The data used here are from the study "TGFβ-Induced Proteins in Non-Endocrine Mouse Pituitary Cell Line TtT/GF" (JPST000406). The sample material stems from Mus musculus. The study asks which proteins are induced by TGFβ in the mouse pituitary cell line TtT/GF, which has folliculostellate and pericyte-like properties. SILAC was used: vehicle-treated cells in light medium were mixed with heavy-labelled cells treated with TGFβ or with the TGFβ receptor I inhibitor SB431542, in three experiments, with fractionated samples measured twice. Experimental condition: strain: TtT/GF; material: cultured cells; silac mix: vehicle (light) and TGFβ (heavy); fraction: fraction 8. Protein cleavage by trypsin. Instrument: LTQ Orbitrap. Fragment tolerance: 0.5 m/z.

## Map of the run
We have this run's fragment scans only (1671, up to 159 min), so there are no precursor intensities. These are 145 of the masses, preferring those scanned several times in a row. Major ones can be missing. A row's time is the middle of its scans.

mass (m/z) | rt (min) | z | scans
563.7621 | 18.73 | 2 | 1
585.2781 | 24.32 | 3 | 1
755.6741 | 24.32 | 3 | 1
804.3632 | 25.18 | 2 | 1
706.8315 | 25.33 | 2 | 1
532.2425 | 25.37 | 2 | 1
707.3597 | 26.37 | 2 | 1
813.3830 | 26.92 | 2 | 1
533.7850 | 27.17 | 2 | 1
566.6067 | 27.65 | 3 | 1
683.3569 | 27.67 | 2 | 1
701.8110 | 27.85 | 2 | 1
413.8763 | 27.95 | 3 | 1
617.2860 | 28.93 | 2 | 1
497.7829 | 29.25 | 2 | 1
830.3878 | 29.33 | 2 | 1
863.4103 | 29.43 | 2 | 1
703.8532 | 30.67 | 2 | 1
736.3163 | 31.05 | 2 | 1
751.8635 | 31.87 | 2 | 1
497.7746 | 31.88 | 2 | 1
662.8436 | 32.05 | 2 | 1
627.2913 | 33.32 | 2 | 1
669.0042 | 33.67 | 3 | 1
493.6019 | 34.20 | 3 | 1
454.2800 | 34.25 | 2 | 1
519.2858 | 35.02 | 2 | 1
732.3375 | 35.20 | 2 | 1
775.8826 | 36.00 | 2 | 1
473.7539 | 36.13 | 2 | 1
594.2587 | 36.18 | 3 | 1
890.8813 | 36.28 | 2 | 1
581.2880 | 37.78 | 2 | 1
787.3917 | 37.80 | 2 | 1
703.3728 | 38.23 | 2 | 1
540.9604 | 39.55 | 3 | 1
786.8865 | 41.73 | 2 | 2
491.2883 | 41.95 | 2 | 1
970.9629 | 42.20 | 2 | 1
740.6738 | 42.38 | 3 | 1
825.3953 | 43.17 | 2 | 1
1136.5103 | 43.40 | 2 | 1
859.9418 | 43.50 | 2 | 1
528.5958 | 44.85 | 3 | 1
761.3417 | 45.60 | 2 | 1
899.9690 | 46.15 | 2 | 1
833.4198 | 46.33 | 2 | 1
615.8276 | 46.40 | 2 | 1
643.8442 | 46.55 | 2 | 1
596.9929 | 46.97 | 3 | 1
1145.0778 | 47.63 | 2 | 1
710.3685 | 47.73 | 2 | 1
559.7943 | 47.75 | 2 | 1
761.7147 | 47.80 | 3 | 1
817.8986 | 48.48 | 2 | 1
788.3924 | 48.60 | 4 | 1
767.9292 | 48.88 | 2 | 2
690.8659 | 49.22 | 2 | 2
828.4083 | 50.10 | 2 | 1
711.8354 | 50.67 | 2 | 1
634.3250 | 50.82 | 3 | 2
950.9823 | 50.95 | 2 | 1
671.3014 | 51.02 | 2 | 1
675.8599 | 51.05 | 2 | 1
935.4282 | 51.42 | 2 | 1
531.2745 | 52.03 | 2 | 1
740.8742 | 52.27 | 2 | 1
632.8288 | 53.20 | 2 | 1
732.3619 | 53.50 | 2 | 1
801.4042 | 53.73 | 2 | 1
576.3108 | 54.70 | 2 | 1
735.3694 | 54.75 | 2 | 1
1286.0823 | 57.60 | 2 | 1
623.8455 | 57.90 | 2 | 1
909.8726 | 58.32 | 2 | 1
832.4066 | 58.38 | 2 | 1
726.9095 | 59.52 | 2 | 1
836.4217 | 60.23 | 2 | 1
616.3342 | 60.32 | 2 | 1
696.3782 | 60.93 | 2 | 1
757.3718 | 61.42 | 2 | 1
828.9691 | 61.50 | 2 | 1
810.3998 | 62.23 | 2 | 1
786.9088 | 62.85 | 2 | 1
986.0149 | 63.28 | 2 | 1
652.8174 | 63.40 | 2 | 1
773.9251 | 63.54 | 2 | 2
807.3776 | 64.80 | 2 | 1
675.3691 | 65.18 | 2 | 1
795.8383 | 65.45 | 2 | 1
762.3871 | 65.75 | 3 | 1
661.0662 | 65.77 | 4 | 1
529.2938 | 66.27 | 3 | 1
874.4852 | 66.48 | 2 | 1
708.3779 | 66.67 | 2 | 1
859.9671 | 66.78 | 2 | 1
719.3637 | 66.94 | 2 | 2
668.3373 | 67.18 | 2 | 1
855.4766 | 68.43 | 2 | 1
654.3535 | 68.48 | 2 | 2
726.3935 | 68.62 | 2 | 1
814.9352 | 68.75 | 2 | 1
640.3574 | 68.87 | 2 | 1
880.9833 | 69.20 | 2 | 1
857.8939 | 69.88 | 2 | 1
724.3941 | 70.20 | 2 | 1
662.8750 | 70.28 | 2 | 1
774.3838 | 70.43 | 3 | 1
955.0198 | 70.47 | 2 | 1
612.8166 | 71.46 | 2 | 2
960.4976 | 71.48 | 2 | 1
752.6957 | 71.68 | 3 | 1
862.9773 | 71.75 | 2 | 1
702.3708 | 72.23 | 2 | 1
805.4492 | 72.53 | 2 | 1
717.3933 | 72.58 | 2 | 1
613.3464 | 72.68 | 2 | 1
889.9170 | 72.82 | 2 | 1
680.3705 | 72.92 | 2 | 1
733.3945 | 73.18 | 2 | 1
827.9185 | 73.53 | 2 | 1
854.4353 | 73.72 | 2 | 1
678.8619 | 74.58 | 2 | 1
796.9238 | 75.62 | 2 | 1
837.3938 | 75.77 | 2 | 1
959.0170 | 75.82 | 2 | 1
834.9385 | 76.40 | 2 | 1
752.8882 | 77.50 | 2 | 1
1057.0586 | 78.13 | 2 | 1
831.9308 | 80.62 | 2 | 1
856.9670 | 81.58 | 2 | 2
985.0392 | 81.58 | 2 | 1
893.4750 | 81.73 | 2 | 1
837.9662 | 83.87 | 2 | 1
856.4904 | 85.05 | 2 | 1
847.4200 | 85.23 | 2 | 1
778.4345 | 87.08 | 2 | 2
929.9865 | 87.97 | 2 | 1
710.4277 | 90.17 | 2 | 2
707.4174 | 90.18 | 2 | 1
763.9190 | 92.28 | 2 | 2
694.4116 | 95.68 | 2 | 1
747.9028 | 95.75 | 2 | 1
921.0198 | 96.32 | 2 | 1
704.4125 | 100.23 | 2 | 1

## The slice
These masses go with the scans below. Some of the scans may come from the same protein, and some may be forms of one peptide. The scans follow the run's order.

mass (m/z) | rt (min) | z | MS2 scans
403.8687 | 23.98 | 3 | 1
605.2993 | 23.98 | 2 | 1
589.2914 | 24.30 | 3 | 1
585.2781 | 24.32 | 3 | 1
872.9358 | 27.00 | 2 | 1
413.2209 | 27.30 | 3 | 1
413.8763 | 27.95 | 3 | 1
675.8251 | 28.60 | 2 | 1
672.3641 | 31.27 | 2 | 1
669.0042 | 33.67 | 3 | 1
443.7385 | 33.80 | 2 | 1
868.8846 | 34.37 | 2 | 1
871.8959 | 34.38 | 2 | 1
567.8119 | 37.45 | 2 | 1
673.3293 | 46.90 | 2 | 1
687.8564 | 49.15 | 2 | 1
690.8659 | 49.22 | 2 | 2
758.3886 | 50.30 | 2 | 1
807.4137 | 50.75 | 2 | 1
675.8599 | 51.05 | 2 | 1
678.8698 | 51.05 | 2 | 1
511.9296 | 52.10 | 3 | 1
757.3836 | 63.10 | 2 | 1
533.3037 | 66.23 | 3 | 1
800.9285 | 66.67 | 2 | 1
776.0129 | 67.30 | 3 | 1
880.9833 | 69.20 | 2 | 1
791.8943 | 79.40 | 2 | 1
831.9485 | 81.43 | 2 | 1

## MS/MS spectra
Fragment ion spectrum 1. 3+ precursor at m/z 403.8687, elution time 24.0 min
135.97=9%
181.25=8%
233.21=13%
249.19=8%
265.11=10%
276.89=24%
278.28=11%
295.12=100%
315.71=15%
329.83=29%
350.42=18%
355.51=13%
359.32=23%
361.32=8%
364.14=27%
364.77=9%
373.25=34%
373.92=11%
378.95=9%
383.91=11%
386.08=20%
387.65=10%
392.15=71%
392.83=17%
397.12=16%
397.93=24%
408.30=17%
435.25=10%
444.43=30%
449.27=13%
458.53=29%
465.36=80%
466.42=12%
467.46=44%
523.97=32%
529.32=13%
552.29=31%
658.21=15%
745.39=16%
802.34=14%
Matches:
* YLHDESGLNR(+6) (confidence 0.99)
Peak annotations:
135.97 → Y immonium
181.25 → y1
233.21 → y4++
249.19 → a2
265.11 → b4++
276.89 → y5++
295.12 → y2
329.83 → b5++
364.14 → b6-H2O++
373.25 → b6++
392.83 → b7-H2O++
397.93 → prec-H2O+++
408.30 → y3
449.27 → b8-H2O++
458.53 → b8++ or y8-H2O++
465.36 → y4
466.42 → y4 13C
467.46 → y8++
523.97 → y9++
529.32 → b4
552.29 → y5
658.21 → b5
745.39 → b6
802.34 → b7

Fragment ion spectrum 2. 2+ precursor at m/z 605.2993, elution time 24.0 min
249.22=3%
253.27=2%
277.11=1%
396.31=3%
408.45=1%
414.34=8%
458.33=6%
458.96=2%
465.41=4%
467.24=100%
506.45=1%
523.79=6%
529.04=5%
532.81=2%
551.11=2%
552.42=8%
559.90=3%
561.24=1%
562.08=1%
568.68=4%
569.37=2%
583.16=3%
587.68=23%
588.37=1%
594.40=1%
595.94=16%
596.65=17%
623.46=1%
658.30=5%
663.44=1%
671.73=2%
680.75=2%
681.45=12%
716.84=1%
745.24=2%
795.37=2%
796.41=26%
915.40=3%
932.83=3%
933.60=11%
Same neutral mass as scan 1, at another charge and at about the same time. Shared peaks include that scan's b5, y4, y5, y8++ and y9++.
Matches:
* YLHDESGLNR(+6) (confidence 0.99)
Peak annotations:
249.22 → a2
396.31 → b3-H2O
414.34 → b3
465.41 → y4
467.24 → y8++
523.79 → y9++
552.42 → y5
596.65 → prec-H2O++
658.30 → b5
681.45 → y6
796.41 → y7
933.60 → y8

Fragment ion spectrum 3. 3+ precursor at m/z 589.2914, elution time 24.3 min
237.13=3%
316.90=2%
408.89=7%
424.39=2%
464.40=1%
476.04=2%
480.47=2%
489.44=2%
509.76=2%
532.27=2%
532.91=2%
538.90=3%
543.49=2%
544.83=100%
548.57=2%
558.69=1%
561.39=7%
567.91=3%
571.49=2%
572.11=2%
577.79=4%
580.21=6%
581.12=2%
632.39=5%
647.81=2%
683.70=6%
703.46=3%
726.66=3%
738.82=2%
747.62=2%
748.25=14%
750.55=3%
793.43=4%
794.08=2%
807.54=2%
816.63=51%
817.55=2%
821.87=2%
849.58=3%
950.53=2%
Matches:
* K(+6)HEAFESDLAAHQDR(+6) (confidence 0.99)
Peak annotations:
316.90 → y5++
408.89 → y7++
424.39 → y3
509.76 → y9++
544.83 → y14+++
561.39 → y4
567.91 → b10++
632.39 → y5
683.70 → y12++
703.46 → y6
748.25 → y13++
793.43 → b14++
816.63 → y14++ or y7
950.53 → b8

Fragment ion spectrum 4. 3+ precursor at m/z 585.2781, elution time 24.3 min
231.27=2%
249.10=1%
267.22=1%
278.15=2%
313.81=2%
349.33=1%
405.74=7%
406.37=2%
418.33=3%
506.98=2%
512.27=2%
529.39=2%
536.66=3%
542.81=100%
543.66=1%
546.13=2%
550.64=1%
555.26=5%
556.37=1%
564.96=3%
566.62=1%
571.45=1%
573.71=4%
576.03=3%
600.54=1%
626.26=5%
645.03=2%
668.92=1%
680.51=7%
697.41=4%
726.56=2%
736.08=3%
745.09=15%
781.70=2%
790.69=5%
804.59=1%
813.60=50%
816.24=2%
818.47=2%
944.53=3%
Matches:
* KHEAFESDLAAHQDR (confidence 0.99)
Peak annotations:
405.74 → y7++
418.33 → y3
506.98 → y9++
542.81 → y14+++
555.26 → y4
556.37 → y4 13C
564.96 → b10++
626.26 → y5
645.03 → y11++
697.41 → y6
736.08 → y13-H2O++
745.09 → y13++
790.69 → b14++
813.60 → y14++
944.53 → b8

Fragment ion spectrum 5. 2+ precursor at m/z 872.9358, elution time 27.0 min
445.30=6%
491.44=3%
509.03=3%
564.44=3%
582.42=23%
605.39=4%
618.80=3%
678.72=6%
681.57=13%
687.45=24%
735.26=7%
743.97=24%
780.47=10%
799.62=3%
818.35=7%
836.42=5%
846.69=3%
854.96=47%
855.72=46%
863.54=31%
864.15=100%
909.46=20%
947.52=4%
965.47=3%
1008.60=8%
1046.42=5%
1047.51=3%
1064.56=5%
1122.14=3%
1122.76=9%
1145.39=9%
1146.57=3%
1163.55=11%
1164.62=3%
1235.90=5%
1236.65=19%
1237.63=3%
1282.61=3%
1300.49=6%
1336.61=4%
Matches:
* EEIHNNVEVVHTYR(+6) (confidence 0.99)
Peak annotations:
445.30 → y3
564.44 → y4-H2O
582.42 → y4
605.39 → b5-H2O
618.80 → y10++
681.57 → y5
687.45 → y11++
743.97 → y12++
780.47 → y6
818.35 → b7-H2O
836.42 → b7
864.15 → prec-H2O++
909.46 → y7
947.52 → b8-H2O
965.47 → b8
1008.60 → y8
1064.56 → b9
1122.76 → y9
1163.55 → b10
1164.62 → b10 13C
1236.65 → y10
1237.63 → y10 13C
1282.61 → b11-H2O

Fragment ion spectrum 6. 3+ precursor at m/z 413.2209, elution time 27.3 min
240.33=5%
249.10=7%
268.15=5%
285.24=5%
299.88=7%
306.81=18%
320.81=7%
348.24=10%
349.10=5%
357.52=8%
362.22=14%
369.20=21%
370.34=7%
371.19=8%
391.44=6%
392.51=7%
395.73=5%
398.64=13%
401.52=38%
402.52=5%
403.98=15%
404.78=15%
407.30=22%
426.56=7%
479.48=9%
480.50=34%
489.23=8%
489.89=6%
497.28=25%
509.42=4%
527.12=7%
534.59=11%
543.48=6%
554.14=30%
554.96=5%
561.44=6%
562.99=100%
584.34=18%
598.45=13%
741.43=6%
Matches:
* IFHELTQTDK(+6) (confidence 0.99)
Peak annotations:
268.15 → y2
299.88 → y5++
362.22 → b6-H2O++
369.20 → y3
371.19 → b6++
407.30 → prec-H2O+++
480.50 → y8-H2O++
489.23 → y8++
497.28 → y4
527.12 → b4
543.48 → b9++
562.99 → y9++
598.45 → y5
741.43 → b6

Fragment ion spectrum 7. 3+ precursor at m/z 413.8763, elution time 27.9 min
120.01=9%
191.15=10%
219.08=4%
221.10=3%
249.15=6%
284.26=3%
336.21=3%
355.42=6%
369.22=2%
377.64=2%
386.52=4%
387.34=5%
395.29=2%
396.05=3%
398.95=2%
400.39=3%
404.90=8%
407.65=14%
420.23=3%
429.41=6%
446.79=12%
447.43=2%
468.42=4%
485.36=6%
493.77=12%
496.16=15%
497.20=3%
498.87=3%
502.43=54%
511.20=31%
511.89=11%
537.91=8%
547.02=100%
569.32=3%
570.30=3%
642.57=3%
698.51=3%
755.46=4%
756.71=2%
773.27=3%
Matches:
* FAEHGETLAMK(+6) (confidence 0.99)
Peak annotations:
191.15 → a2
284.26 → y2
336.21 → b6++
355.42 → y3
446.79 → y8++
468.42 → y4
485.36 → b4
502.43 → y9-H2O++
511.20 → y9++
537.91 → y10-H2O++
547.02 → y10++
698.51 → y6
755.46 → y7

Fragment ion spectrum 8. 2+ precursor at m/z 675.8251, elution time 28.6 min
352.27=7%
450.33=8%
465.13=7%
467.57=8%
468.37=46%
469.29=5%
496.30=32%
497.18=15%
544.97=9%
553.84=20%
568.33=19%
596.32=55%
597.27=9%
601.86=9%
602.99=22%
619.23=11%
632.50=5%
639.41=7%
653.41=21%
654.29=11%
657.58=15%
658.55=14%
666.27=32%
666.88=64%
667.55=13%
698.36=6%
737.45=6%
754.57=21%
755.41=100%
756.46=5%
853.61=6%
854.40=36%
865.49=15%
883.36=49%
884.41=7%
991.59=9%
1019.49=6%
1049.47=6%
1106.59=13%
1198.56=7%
Matches:
* LMDHVGTEPSMK(+6) (confidence 0.99)
Peak annotations:
450.33 → y4-H2O
468.37 → y4
496.30 → y9++
544.97 → y10-H2O++
553.84 → y10++
568.33 → a5
596.32 → b5
619.23 → y11++
653.41 → b6
654.29 → b6 13C
666.88 → prec-H2O++
698.36 → y6
737.45 → y7-H2O
754.57 → b7
755.41 → y7
756.46 → y7 13C
854.40 → y8
865.49 → b8-H2O
883.36 → b8
884.41 → b8 13C
991.59 → y9
1049.47 → b10-H2O
1106.59 → y10
1198.56 → b11

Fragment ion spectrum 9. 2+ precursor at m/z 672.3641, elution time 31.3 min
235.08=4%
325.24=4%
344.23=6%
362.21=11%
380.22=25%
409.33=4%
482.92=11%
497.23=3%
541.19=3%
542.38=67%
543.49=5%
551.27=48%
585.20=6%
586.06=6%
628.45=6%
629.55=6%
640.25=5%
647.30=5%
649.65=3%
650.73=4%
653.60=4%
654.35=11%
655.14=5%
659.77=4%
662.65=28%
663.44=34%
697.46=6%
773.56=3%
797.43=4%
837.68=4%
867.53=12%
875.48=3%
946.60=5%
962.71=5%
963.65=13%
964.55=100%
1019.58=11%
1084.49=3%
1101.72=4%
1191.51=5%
Matches:
* IEHPGLSIGDTAK(+6) (confidence 0.99)
Peak annotations:
325.24 → y3
362.21 → b3-H2O
380.22 → b3
482.92 → y10++
497.23 → y5
542.38 → y11-H2O++
551.27 → y11++
647.30 → b6
663.44 → prec-H2O++
697.46 → y7
867.53 → y9
946.60 → y10-H2O
964.55 → y10
1019.58 → b10
1101.72 → y11
1191.51 → b12

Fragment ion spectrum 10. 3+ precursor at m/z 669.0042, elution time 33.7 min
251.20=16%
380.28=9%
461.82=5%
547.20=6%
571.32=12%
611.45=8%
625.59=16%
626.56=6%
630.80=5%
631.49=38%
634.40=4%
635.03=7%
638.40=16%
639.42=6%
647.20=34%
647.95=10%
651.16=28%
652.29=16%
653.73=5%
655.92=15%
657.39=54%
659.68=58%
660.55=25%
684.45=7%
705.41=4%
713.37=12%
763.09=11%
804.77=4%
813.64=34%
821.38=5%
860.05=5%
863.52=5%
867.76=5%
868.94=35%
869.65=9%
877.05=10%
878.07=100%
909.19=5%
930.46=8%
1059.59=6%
Matches:
* LHETVDATSETHIYQVR(+6) (confidence 0.99)
Peak annotations:
251.20 → b2
380.28 → b3
461.82 → y7++
571.32 → y4
611.45 → y10-H2O++
631.49 → y16+++
655.92 → y11++
684.45 → y5
713.37 → y12++
763.09 → y13++
813.64 → y14++
821.38 → y6
863.52 → b15++
868.94 → y15-H2O++
878.07 → y15++

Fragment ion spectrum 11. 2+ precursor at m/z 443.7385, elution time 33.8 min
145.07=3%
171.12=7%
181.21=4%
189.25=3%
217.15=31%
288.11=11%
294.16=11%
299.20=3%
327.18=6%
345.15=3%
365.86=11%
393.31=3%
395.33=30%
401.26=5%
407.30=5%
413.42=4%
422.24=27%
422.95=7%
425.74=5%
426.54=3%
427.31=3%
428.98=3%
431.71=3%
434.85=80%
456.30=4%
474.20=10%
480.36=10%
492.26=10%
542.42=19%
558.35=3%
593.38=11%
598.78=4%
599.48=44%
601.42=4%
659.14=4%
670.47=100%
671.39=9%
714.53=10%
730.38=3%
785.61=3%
Matches:
* TDAGFTLR(+6) (confidence 0.99)
Peak annotations:
181.21 → y1
189.25 → a2
217.15 → b2
288.11 → b3
294.16 → y2
327.18 → b4-H2O
345.15 → b4
393.31 → y7++
395.33 → y3
434.85 → prec-H2O++
474.20 → b5-H2O
492.26 → b5
542.42 → y4
593.38 → b6
599.48 → y5
670.47 → y6
671.39 → y6 13C
785.61 → y7

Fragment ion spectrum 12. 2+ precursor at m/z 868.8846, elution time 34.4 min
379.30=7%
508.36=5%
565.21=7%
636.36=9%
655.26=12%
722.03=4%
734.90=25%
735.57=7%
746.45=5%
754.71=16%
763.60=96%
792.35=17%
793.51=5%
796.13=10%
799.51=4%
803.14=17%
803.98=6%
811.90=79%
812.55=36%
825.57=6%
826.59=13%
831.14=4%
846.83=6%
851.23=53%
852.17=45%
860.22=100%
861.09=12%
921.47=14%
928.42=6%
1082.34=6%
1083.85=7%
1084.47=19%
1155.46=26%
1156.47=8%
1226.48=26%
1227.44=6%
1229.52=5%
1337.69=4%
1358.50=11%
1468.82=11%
Matches:
* NPGNQAAYEHFETMK (confidence 0.99)
Peak annotations:
379.30 → y3
508.36 → y4
565.21 → b6-NH3
636.36 → b7-NH3
655.26 → y5
734.90 → y12++
763.60 → y13++
792.35 → y6
793.51 → y6 13C
796.13 → b14++
799.51 → b8-NH3
803.14 → y14-H2O++
811.90 → y14++
860.22 → prec-H2O++
921.47 → y7
928.42 → b9-NH3
1082.34 → b10
1084.47 → y8
1155.46 → y9
1156.47 → y9 13C
1226.48 → y10
1227.44 → y10 13C
1229.52 → b11
1337.69 → y11-NH3
1358.50 → b12
1468.82 → y12

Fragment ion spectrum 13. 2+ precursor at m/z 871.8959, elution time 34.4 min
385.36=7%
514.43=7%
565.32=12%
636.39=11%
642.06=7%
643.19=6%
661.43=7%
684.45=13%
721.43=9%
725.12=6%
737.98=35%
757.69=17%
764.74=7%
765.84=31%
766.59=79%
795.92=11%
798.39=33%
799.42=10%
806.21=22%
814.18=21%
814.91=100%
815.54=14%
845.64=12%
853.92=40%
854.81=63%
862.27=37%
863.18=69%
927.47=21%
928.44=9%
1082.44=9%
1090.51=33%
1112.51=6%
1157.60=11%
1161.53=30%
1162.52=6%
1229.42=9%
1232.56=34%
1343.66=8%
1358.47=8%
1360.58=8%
Compared with scan 12, this peptide measures about 6.02 Da heavier. The peaks in common include that scan's b10, b11, b12 and b14++. Moved by the same mass: scan 12's y3 to 385.36, y4 to 514.43, y5 to 661.43, y6 to 798.39, y7 to 927.47.
Matches:
* NPGNQAAYEHFETMK(+6) (confidence 0.99)
Peak annotations:
385.36 → y3
514.43 → y4
565.32 → b6-NH3
661.43 → y5
721.43 → b13-H2O++
737.98 → y12++
766.59 → y13++
795.92 → b14++
798.39 → y6
799.42 → y6 13C
814.91 → y14++
863.18 → prec-H2O++
927.47 → y7
928.44 → y7 13C
1082.44 → b10
1090.51 → y8
1161.53 → y9
1162.52 → y9 13C
1229.42 → b11
1232.56 → y10
1343.66 → y11-NH3
1358.47 → b12
1360.58 → y11

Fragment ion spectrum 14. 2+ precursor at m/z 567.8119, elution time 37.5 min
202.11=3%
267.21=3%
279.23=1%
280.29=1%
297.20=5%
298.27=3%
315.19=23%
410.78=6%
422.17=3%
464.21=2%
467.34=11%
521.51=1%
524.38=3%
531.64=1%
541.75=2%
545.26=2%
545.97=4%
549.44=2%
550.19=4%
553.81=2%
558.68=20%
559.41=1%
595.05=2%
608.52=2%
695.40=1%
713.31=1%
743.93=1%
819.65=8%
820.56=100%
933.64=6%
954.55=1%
Matches:
* NSLPDSVQIR(+6) (confidence 0.99)
Peak annotations:
202.11 → b2
297.20 → b3-H2O
315.19 → b3
410.78 → y7++
467.34 → y8++
558.68 → prec-H2O++
695.40 → b7-H2O
820.56 → y7
933.64 → y8
954.55 → b9

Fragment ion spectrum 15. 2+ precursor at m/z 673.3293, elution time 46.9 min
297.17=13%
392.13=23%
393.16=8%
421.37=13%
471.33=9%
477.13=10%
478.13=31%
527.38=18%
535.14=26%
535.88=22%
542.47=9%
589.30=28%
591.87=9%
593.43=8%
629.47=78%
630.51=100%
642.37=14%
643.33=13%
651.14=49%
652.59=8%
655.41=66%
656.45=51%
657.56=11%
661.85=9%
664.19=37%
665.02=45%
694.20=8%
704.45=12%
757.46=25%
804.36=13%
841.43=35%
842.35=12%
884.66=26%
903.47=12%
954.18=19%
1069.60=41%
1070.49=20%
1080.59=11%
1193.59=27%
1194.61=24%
Matches:
* YLDLHDC(cam)YLK(+6) (confidence 0.99)
Peak annotations:
392.13 → b3
393.16 → b3 13C
421.37 → y6++
478.13 → y7++
589.30 → y4
591.87 → y9++
642.37 → b5
664.19 → prec-H2O++
704.45 → y5
757.46 → b6
841.43 → y6
842.35 → y6 13C
1069.60 → y8
1070.49 → y8 13C
1080.59 → b8
1193.59 → b9
1194.61 → b9 13C

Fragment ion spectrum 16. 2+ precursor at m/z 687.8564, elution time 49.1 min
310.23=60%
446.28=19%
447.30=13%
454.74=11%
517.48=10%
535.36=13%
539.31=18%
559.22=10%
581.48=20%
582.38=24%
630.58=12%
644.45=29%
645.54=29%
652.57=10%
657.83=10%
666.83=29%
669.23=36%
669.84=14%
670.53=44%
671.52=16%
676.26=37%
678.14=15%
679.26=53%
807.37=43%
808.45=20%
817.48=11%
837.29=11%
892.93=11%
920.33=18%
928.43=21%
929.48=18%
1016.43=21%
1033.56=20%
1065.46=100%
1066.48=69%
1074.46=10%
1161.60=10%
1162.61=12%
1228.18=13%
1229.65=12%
Matches:
* LVELLMHNDYK (confidence 0.99)
Peak annotations:
310.23 → y2
517.48 → y8++
539.31 → y4
676.26 → y5
679.26 → prec-H2O++
807.37 → y6
808.45 → y6 13C
920.33 → y7
1033.56 → y8
1065.46 → b9
1066.48 → b9 13C
1162.61 → y9

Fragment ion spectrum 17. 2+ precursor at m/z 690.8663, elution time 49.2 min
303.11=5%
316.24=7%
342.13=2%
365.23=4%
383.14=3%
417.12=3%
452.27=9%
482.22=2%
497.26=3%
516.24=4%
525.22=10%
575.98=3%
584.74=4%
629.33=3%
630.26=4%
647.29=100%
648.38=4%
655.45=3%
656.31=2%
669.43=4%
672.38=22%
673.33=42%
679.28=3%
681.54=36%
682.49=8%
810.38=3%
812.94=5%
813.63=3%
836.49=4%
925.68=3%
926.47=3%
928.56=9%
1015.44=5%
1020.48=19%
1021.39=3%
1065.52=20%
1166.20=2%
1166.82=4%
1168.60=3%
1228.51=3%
Relative to scan 16, the neutral mass is about 6.02 Da heavier. The peaks in common include that scan's b9. Shifted by that mass: that scan's y2 to 316.24, y9 to 1168.60.
Matches:
* LVELLMHNDYK(+6) (confidence 0.99)
Peak annotations:
316.24 → y2
342.13 → b3
584.74 → y9++
681.54 → prec-H2O++
836.49 → b7
1065.52 → b9
1168.60 → y9
1228.51 → b10

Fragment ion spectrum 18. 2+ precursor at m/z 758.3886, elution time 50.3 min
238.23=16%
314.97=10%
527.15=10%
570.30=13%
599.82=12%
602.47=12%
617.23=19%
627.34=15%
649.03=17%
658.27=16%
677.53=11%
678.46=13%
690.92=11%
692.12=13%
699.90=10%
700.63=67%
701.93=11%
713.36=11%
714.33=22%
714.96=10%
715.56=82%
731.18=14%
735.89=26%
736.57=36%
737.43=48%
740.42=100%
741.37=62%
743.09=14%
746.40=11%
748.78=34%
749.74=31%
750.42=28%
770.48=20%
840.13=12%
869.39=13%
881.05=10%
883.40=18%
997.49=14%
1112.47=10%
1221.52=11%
Matches:
* NSTTDQVYQAIAAK(+6) (confidence 0.85)
Peak annotations:
746.40 → b7
770.48 → y7
869.39 → y8
997.49 → y9
1112.47 → y10
1221.52 → b11

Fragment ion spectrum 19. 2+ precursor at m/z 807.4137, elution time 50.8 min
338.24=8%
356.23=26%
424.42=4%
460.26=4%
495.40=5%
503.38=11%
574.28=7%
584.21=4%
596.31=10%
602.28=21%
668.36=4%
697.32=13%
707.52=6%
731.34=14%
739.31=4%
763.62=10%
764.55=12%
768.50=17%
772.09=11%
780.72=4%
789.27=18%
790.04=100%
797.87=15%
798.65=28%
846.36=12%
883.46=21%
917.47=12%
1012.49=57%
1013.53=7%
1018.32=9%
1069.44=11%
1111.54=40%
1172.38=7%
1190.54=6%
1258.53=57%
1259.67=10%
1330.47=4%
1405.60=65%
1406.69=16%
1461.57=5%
Matches:
* AHFFVEDATTASALK(+6) (confidence 0.99)
Peak annotations:
338.24 → b3-H2O
356.23 → b3
424.42 → y4
495.40 → y5
503.38 → b4
574.28 → a5
584.21 → b5-H2O
596.31 → y6
602.28 → b5
697.32 → y7
731.34 → b6
768.50 → y8
772.09 → y14++
798.65 → prec-H2O++
846.36 → b7
883.46 → y9
917.47 → b8
1012.49 → y10
1013.53 → y10 13C
1018.32 → b9
1111.54 → y11
1172.38 → b11-H2O
1190.54 → b11
1258.53 → y12
1259.67 → y12 13C
1330.47 → b13-H2O
1405.60 → y13
1406.69 → y13 13C
1461.57 → b14

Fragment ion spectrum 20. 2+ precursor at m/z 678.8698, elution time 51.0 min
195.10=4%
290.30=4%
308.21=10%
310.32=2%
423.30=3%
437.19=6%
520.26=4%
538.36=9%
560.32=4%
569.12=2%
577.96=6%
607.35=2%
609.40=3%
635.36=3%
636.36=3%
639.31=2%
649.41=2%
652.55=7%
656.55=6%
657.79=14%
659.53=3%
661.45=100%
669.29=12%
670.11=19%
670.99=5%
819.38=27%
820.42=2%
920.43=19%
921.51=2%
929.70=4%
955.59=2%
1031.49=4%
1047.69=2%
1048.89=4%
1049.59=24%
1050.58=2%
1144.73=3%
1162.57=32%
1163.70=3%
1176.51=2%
Matches:
* GHLETPIWIER(+6) (confidence 0.99)
Peak annotations:
195.10 → b2
290.30 → b3-H2O
308.21 → b3
310.32 → y2
423.30 → y3
437.19 → b4
520.26 → b5-H2O
538.36 → b5
609.40 → y4
635.36 → b6
670.11 → prec-H2O++
819.38 → y6
820.42 → y6 13C
920.43 → y7
921.51 → y7 13C
1031.49 → y8-H2O
1047.69 → b9
1049.59 → y8
1050.58 → y8 13C
1144.73 → y9-H2O
1162.57 → y9
1163.70 → y9 13C
1176.51 → b10

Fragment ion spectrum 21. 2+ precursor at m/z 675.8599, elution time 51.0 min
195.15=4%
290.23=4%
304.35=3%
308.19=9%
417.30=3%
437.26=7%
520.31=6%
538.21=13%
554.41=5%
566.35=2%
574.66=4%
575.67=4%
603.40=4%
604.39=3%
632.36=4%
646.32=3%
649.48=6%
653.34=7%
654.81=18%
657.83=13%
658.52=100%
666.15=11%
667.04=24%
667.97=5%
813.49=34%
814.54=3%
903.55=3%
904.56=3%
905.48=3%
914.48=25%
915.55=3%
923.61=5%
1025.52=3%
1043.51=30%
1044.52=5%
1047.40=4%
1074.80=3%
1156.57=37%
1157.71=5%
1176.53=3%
Relative to scan 20, the neutral mass is about 6.02 Da lighter. The peaks in common include that scan's b2, b3, b4, b5 and b10. Shifted by that mass: scan 20's y2 to 304.35, y3 to 417.30, y4 to 603.40, y6 to 813.49, y7 to 914.48.
Matches:
* GHLETPIWIER (confidence 0.99)
Peak annotations:
195.15 → b2
290.23 → b3-H2O
304.35 → y2
308.19 → b3
417.30 → y3
437.26 → b4
520.31 → b5-H2O
538.21 → b5
603.40 → y4
667.04 → prec-H2O++
813.49 → y6
814.54 → y6 13C
914.48 → y7
915.55 → y7 13C
1025.52 → y8-H2O
1043.51 → y8
1044.52 → y8 13C
1156.57 → y9
1157.71 → y9 13C
1176.53 → b10

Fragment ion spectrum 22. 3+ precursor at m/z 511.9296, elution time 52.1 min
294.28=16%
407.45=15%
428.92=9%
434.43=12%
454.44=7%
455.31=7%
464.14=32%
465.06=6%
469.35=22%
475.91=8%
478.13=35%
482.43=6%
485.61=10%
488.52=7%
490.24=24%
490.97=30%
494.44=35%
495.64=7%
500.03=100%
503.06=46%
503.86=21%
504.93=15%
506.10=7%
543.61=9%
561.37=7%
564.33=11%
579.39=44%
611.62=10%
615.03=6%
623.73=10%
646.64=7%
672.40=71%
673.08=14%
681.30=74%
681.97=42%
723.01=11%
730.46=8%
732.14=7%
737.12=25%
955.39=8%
Matches:
* ATDC(cam)VGHDVATLLR(+6) (confidence 0.99)
Peak annotations:
294.28 → y2
407.45 → y3
428.92 → b8++
469.35 → b9-H2O++
478.13 → b9++
488.52 → y13+++
490.24 → y4-H2O
494.44 → y9++
561.37 → y5-H2O
564.33 → b11++
579.39 → y5
615.03 → y11-H2O++
623.73 → y11++
681.30 → y12++
723.01 → y13-H2O++
732.14 → y13++
955.39 → b9

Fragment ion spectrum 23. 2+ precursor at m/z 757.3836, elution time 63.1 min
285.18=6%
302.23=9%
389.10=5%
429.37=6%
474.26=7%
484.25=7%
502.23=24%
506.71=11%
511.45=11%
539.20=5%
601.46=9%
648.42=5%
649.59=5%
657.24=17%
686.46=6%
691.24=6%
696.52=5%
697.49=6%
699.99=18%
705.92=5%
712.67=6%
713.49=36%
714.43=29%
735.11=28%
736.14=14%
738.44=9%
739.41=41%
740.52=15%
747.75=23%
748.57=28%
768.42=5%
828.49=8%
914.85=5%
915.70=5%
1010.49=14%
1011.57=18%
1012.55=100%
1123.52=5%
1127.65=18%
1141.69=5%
Matches:
* LSWDPSPSAVTGYK(+6) (confidence 0.99)
Peak annotations:
484.25 → b4-H2O
502.23 → b4
506.71 → y10++
648.42 → y12-H2O++
657.24 → y12++
686.46 → b6
748.57 → prec-H2O++
828.49 → y8
1012.55 → y10
1123.52 → b11-H2O
1127.65 → y11
1141.69 → b11

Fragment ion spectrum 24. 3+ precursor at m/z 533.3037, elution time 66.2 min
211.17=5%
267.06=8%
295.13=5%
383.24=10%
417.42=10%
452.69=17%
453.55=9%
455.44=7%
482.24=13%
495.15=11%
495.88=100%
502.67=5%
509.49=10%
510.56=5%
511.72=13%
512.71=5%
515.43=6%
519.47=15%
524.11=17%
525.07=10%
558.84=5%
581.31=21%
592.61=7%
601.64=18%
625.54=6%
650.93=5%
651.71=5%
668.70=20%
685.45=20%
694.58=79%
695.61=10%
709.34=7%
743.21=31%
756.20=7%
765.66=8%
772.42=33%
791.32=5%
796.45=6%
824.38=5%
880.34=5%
Matches:
* LPSVEGLHAIVVSDR(+6) (confidence 0.99)
Peak annotations:
211.17 → b2
383.24 → y3
417.42 → b8++
452.69 → b9++
482.24 → y4
495.88 → y14+++
509.49 → b10++
558.84 → b11++
581.31 → y5
601.64 → y11++
650.93 → y12++
685.45 → y13-H2O++
694.58 → y6 or y13++
709.34 → b14++
743.21 → y14++
765.66 → y7

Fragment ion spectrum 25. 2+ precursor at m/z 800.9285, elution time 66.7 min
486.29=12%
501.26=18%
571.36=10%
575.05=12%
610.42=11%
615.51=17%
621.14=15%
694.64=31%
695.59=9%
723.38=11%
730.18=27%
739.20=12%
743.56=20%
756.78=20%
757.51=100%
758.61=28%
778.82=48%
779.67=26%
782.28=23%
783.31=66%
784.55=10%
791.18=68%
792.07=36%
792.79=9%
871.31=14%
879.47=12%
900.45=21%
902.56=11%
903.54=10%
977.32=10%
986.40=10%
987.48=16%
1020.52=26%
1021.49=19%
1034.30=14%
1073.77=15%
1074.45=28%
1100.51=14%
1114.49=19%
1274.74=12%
Matches:
* NVLSLSSGIDNPGSLK (confidence 0.99)
Peak annotations:
501.26 → y5
615.51 → y6
694.64 → y14++
730.18 → y7
871.31 → b9
900.45 → y9
986.40 → b10
987.48 → y10
1074.45 → y11
1100.51 → b11
1274.74 → y13

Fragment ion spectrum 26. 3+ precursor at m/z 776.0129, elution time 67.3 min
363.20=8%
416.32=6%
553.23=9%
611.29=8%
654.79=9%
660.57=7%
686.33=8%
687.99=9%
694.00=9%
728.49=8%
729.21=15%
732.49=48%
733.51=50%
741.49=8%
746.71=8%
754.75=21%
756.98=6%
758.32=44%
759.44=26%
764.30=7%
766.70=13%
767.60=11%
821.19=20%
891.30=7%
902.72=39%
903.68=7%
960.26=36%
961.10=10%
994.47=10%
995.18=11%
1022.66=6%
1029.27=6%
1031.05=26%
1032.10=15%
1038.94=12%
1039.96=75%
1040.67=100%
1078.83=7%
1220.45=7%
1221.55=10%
Matches:
* SC(cam)C(cam)DYALHVDITHWNDSVK(+6) (confidence 0.99)
Peak annotations:
553.23 → y9++
611.29 → b10++ or y10++
660.57 → y11++
686.33 → b5
694.00 → y17+++
729.21 → y12++ or a6
756.98 → b6
821.19 → y14++
891.30 → y7
902.72 → y15++
960.26 → y16++
994.47 → b16++
1031.05 → y17-H2O++
1039.96 → y17++
1220.45 → y10
1221.55 → b10

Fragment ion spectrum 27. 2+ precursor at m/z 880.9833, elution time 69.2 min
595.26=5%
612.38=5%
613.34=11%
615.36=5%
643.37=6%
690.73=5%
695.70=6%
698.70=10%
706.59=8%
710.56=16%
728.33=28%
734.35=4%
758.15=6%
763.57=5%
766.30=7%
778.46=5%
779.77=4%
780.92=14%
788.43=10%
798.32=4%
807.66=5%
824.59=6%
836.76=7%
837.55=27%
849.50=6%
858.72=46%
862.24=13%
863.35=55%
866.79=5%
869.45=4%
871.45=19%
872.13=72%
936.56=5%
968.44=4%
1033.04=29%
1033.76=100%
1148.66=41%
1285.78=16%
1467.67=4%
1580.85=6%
Matches:
* LSFQHDPETSVLILR(+6) (confidence 0.99)
Peak annotations:
595.26 → b5-H2O
613.34 → b5
643.37 → y11++
698.70 → y12-H2O++
706.59 → y6
728.33 → b6
780.92 → y13++
807.66 → y7
824.59 → y14++
872.13 → prec-H2O++
1033.76 → y9
1148.66 → y10
1285.78 → y11
1467.67 → b13
1580.85 → b14

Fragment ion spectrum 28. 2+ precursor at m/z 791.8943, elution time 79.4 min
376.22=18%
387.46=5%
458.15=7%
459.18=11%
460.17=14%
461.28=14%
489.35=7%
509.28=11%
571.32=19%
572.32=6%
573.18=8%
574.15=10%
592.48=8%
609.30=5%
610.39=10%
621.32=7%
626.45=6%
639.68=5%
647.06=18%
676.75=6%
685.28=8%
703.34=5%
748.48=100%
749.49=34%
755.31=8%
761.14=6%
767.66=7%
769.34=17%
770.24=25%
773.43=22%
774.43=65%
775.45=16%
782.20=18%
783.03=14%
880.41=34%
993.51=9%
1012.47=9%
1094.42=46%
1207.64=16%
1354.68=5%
Matches:
* NNFITISNYFESK(+6) (confidence 0.90)
Peak annotations:
376.22 → b3
461.28 → a4
489.35 → b4
573.18 → b5-NH3
685.28 → b6-H2O
703.34 → b6
773.43 → b7-NH3
880.41 → y7
993.51 → y8
1094.42 → y9
1207.64 → y10
1354.68 → y11

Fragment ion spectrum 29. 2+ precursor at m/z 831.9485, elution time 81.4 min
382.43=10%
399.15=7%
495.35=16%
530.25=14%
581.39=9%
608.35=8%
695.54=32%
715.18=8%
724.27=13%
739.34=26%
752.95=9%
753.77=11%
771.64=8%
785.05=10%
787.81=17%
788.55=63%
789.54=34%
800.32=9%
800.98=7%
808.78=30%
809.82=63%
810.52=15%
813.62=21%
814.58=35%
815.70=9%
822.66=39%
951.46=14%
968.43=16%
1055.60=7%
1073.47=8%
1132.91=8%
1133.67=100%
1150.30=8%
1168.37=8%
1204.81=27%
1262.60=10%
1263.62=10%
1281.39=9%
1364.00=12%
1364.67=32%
Matches:
* NALC(cam)APEVISLINSR(+6) (confidence 0.99)
Peak annotations:
382.43 → y3
495.35 → y4
530.25 → b5
608.35 → y5
695.54 → y6
739.34 → b7-NH3 or y13++
808.78 → y7
822.66 → prec-H2O++
951.46 → b9-NH3
968.43 → b9
1055.60 → b10
1133.67 → y10
1204.81 → y11
1364.67 → y12

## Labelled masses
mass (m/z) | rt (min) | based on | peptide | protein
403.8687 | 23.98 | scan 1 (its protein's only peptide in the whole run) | YLHDESGLNR(+6) | Septin2 (rests on one peptide)
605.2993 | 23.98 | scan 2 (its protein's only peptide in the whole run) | YLHDESGLNR(+6) | Septin2 (rests on one peptide)
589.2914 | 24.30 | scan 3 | K(+6)HEAFESDLAAHQDR(+6) | Actn4 (or a close relative)
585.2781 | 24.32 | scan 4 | KHEAFESDLAAHQDR | Actn4 (or a close relative)
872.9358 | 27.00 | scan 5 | EEIHNNVEVVHTYR(+6) | Ndrg1
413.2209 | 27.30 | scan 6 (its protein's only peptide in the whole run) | IFHELTQTDK(+6) | Mthfd1 (rests on one peptide)
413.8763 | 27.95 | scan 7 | FAEHGETLAMK(+6) | Naa15 (or a close relative)
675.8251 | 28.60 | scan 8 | LMDHVGTEPSMK(+6) | Rpn2
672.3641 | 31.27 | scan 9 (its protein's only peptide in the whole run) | IEHPGLSIGDTAK(+6) | Hmgb2 (rests on one peptide)
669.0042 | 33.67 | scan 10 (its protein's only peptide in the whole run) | LHETVDATSETHIYQVR(+6) | Cpsf2 (rests on one peptide)
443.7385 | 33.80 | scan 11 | TDAGFTLR(+6) | Vcl
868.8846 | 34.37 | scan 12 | NPGNQAAYEHFETMK | Vcl
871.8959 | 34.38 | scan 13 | NPGNQAAYEHFETMK(+6) | Vcl
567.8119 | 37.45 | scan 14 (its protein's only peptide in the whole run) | NSLPDSVQIR(+6) | Eif6 (rests on one peptide)
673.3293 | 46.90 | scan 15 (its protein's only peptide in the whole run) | YLDLHDC(cam)YLK(+6) | Sf3a3 (rests on one peptide)
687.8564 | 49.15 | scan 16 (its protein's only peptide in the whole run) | LVELLMHNDYK | Kpna1 (or a close relative) (rests on one peptide)
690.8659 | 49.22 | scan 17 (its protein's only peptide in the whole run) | LVELLMHNDYK(+6) | Kpna1 (or a close relative) (rests on one peptide)
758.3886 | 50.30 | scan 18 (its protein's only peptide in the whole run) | NSTTDQVYQAIAAK(+6) | Snx27 (rests on one peptide)
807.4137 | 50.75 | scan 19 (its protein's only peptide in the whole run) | AHFFVEDATTASALK(+6) | Nxf1 (rests on one peptide)
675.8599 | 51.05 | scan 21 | GHLETPIWIER | Ganab
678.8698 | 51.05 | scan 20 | GHLETPIWIER(+6) | Ganab
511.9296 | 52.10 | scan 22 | ATDC(cam)VGHDVATLLR(+6) | Hk1
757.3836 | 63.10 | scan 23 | LSWDPSPSAVTGYK(+6) | Col12a1
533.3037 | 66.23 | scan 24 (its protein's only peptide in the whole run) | LPSVEGLHAIVVSDR(+6) | Lamtor3 (rests on one peptide)
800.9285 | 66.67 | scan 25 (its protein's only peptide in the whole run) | NVLSLSSGIDNPGSLK | Slc6a6 (rests on one peptide)
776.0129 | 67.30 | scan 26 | SC(cam)C(cam)DYALHVDITHWNDSVK(+6) | Dpysl3
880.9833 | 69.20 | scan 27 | LSFQHDPETSVLILR(+6) | Ganab
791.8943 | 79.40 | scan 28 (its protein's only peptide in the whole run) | NNFITISNYFESK(+6) | Ifi205a (or a close relative) (rests on one peptide)
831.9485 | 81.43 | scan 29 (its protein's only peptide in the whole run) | NALC(cam)APEVISLINSR(+6) | Faf2 (rests on one peptide)

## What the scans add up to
- Scans 11, 12 and 13: 2 peptides of Vinculin (Vcl, Q64727). These scans cover residues 685-699 and 1050-1057 of its 1066 residues.
- Scans 20, 21 and 27: 2 peptides of Neutral alpha-glucosidase AB (Ganab, Q8BHN3). These scans cover residues 881-891 and 915-929 of its 944 residues.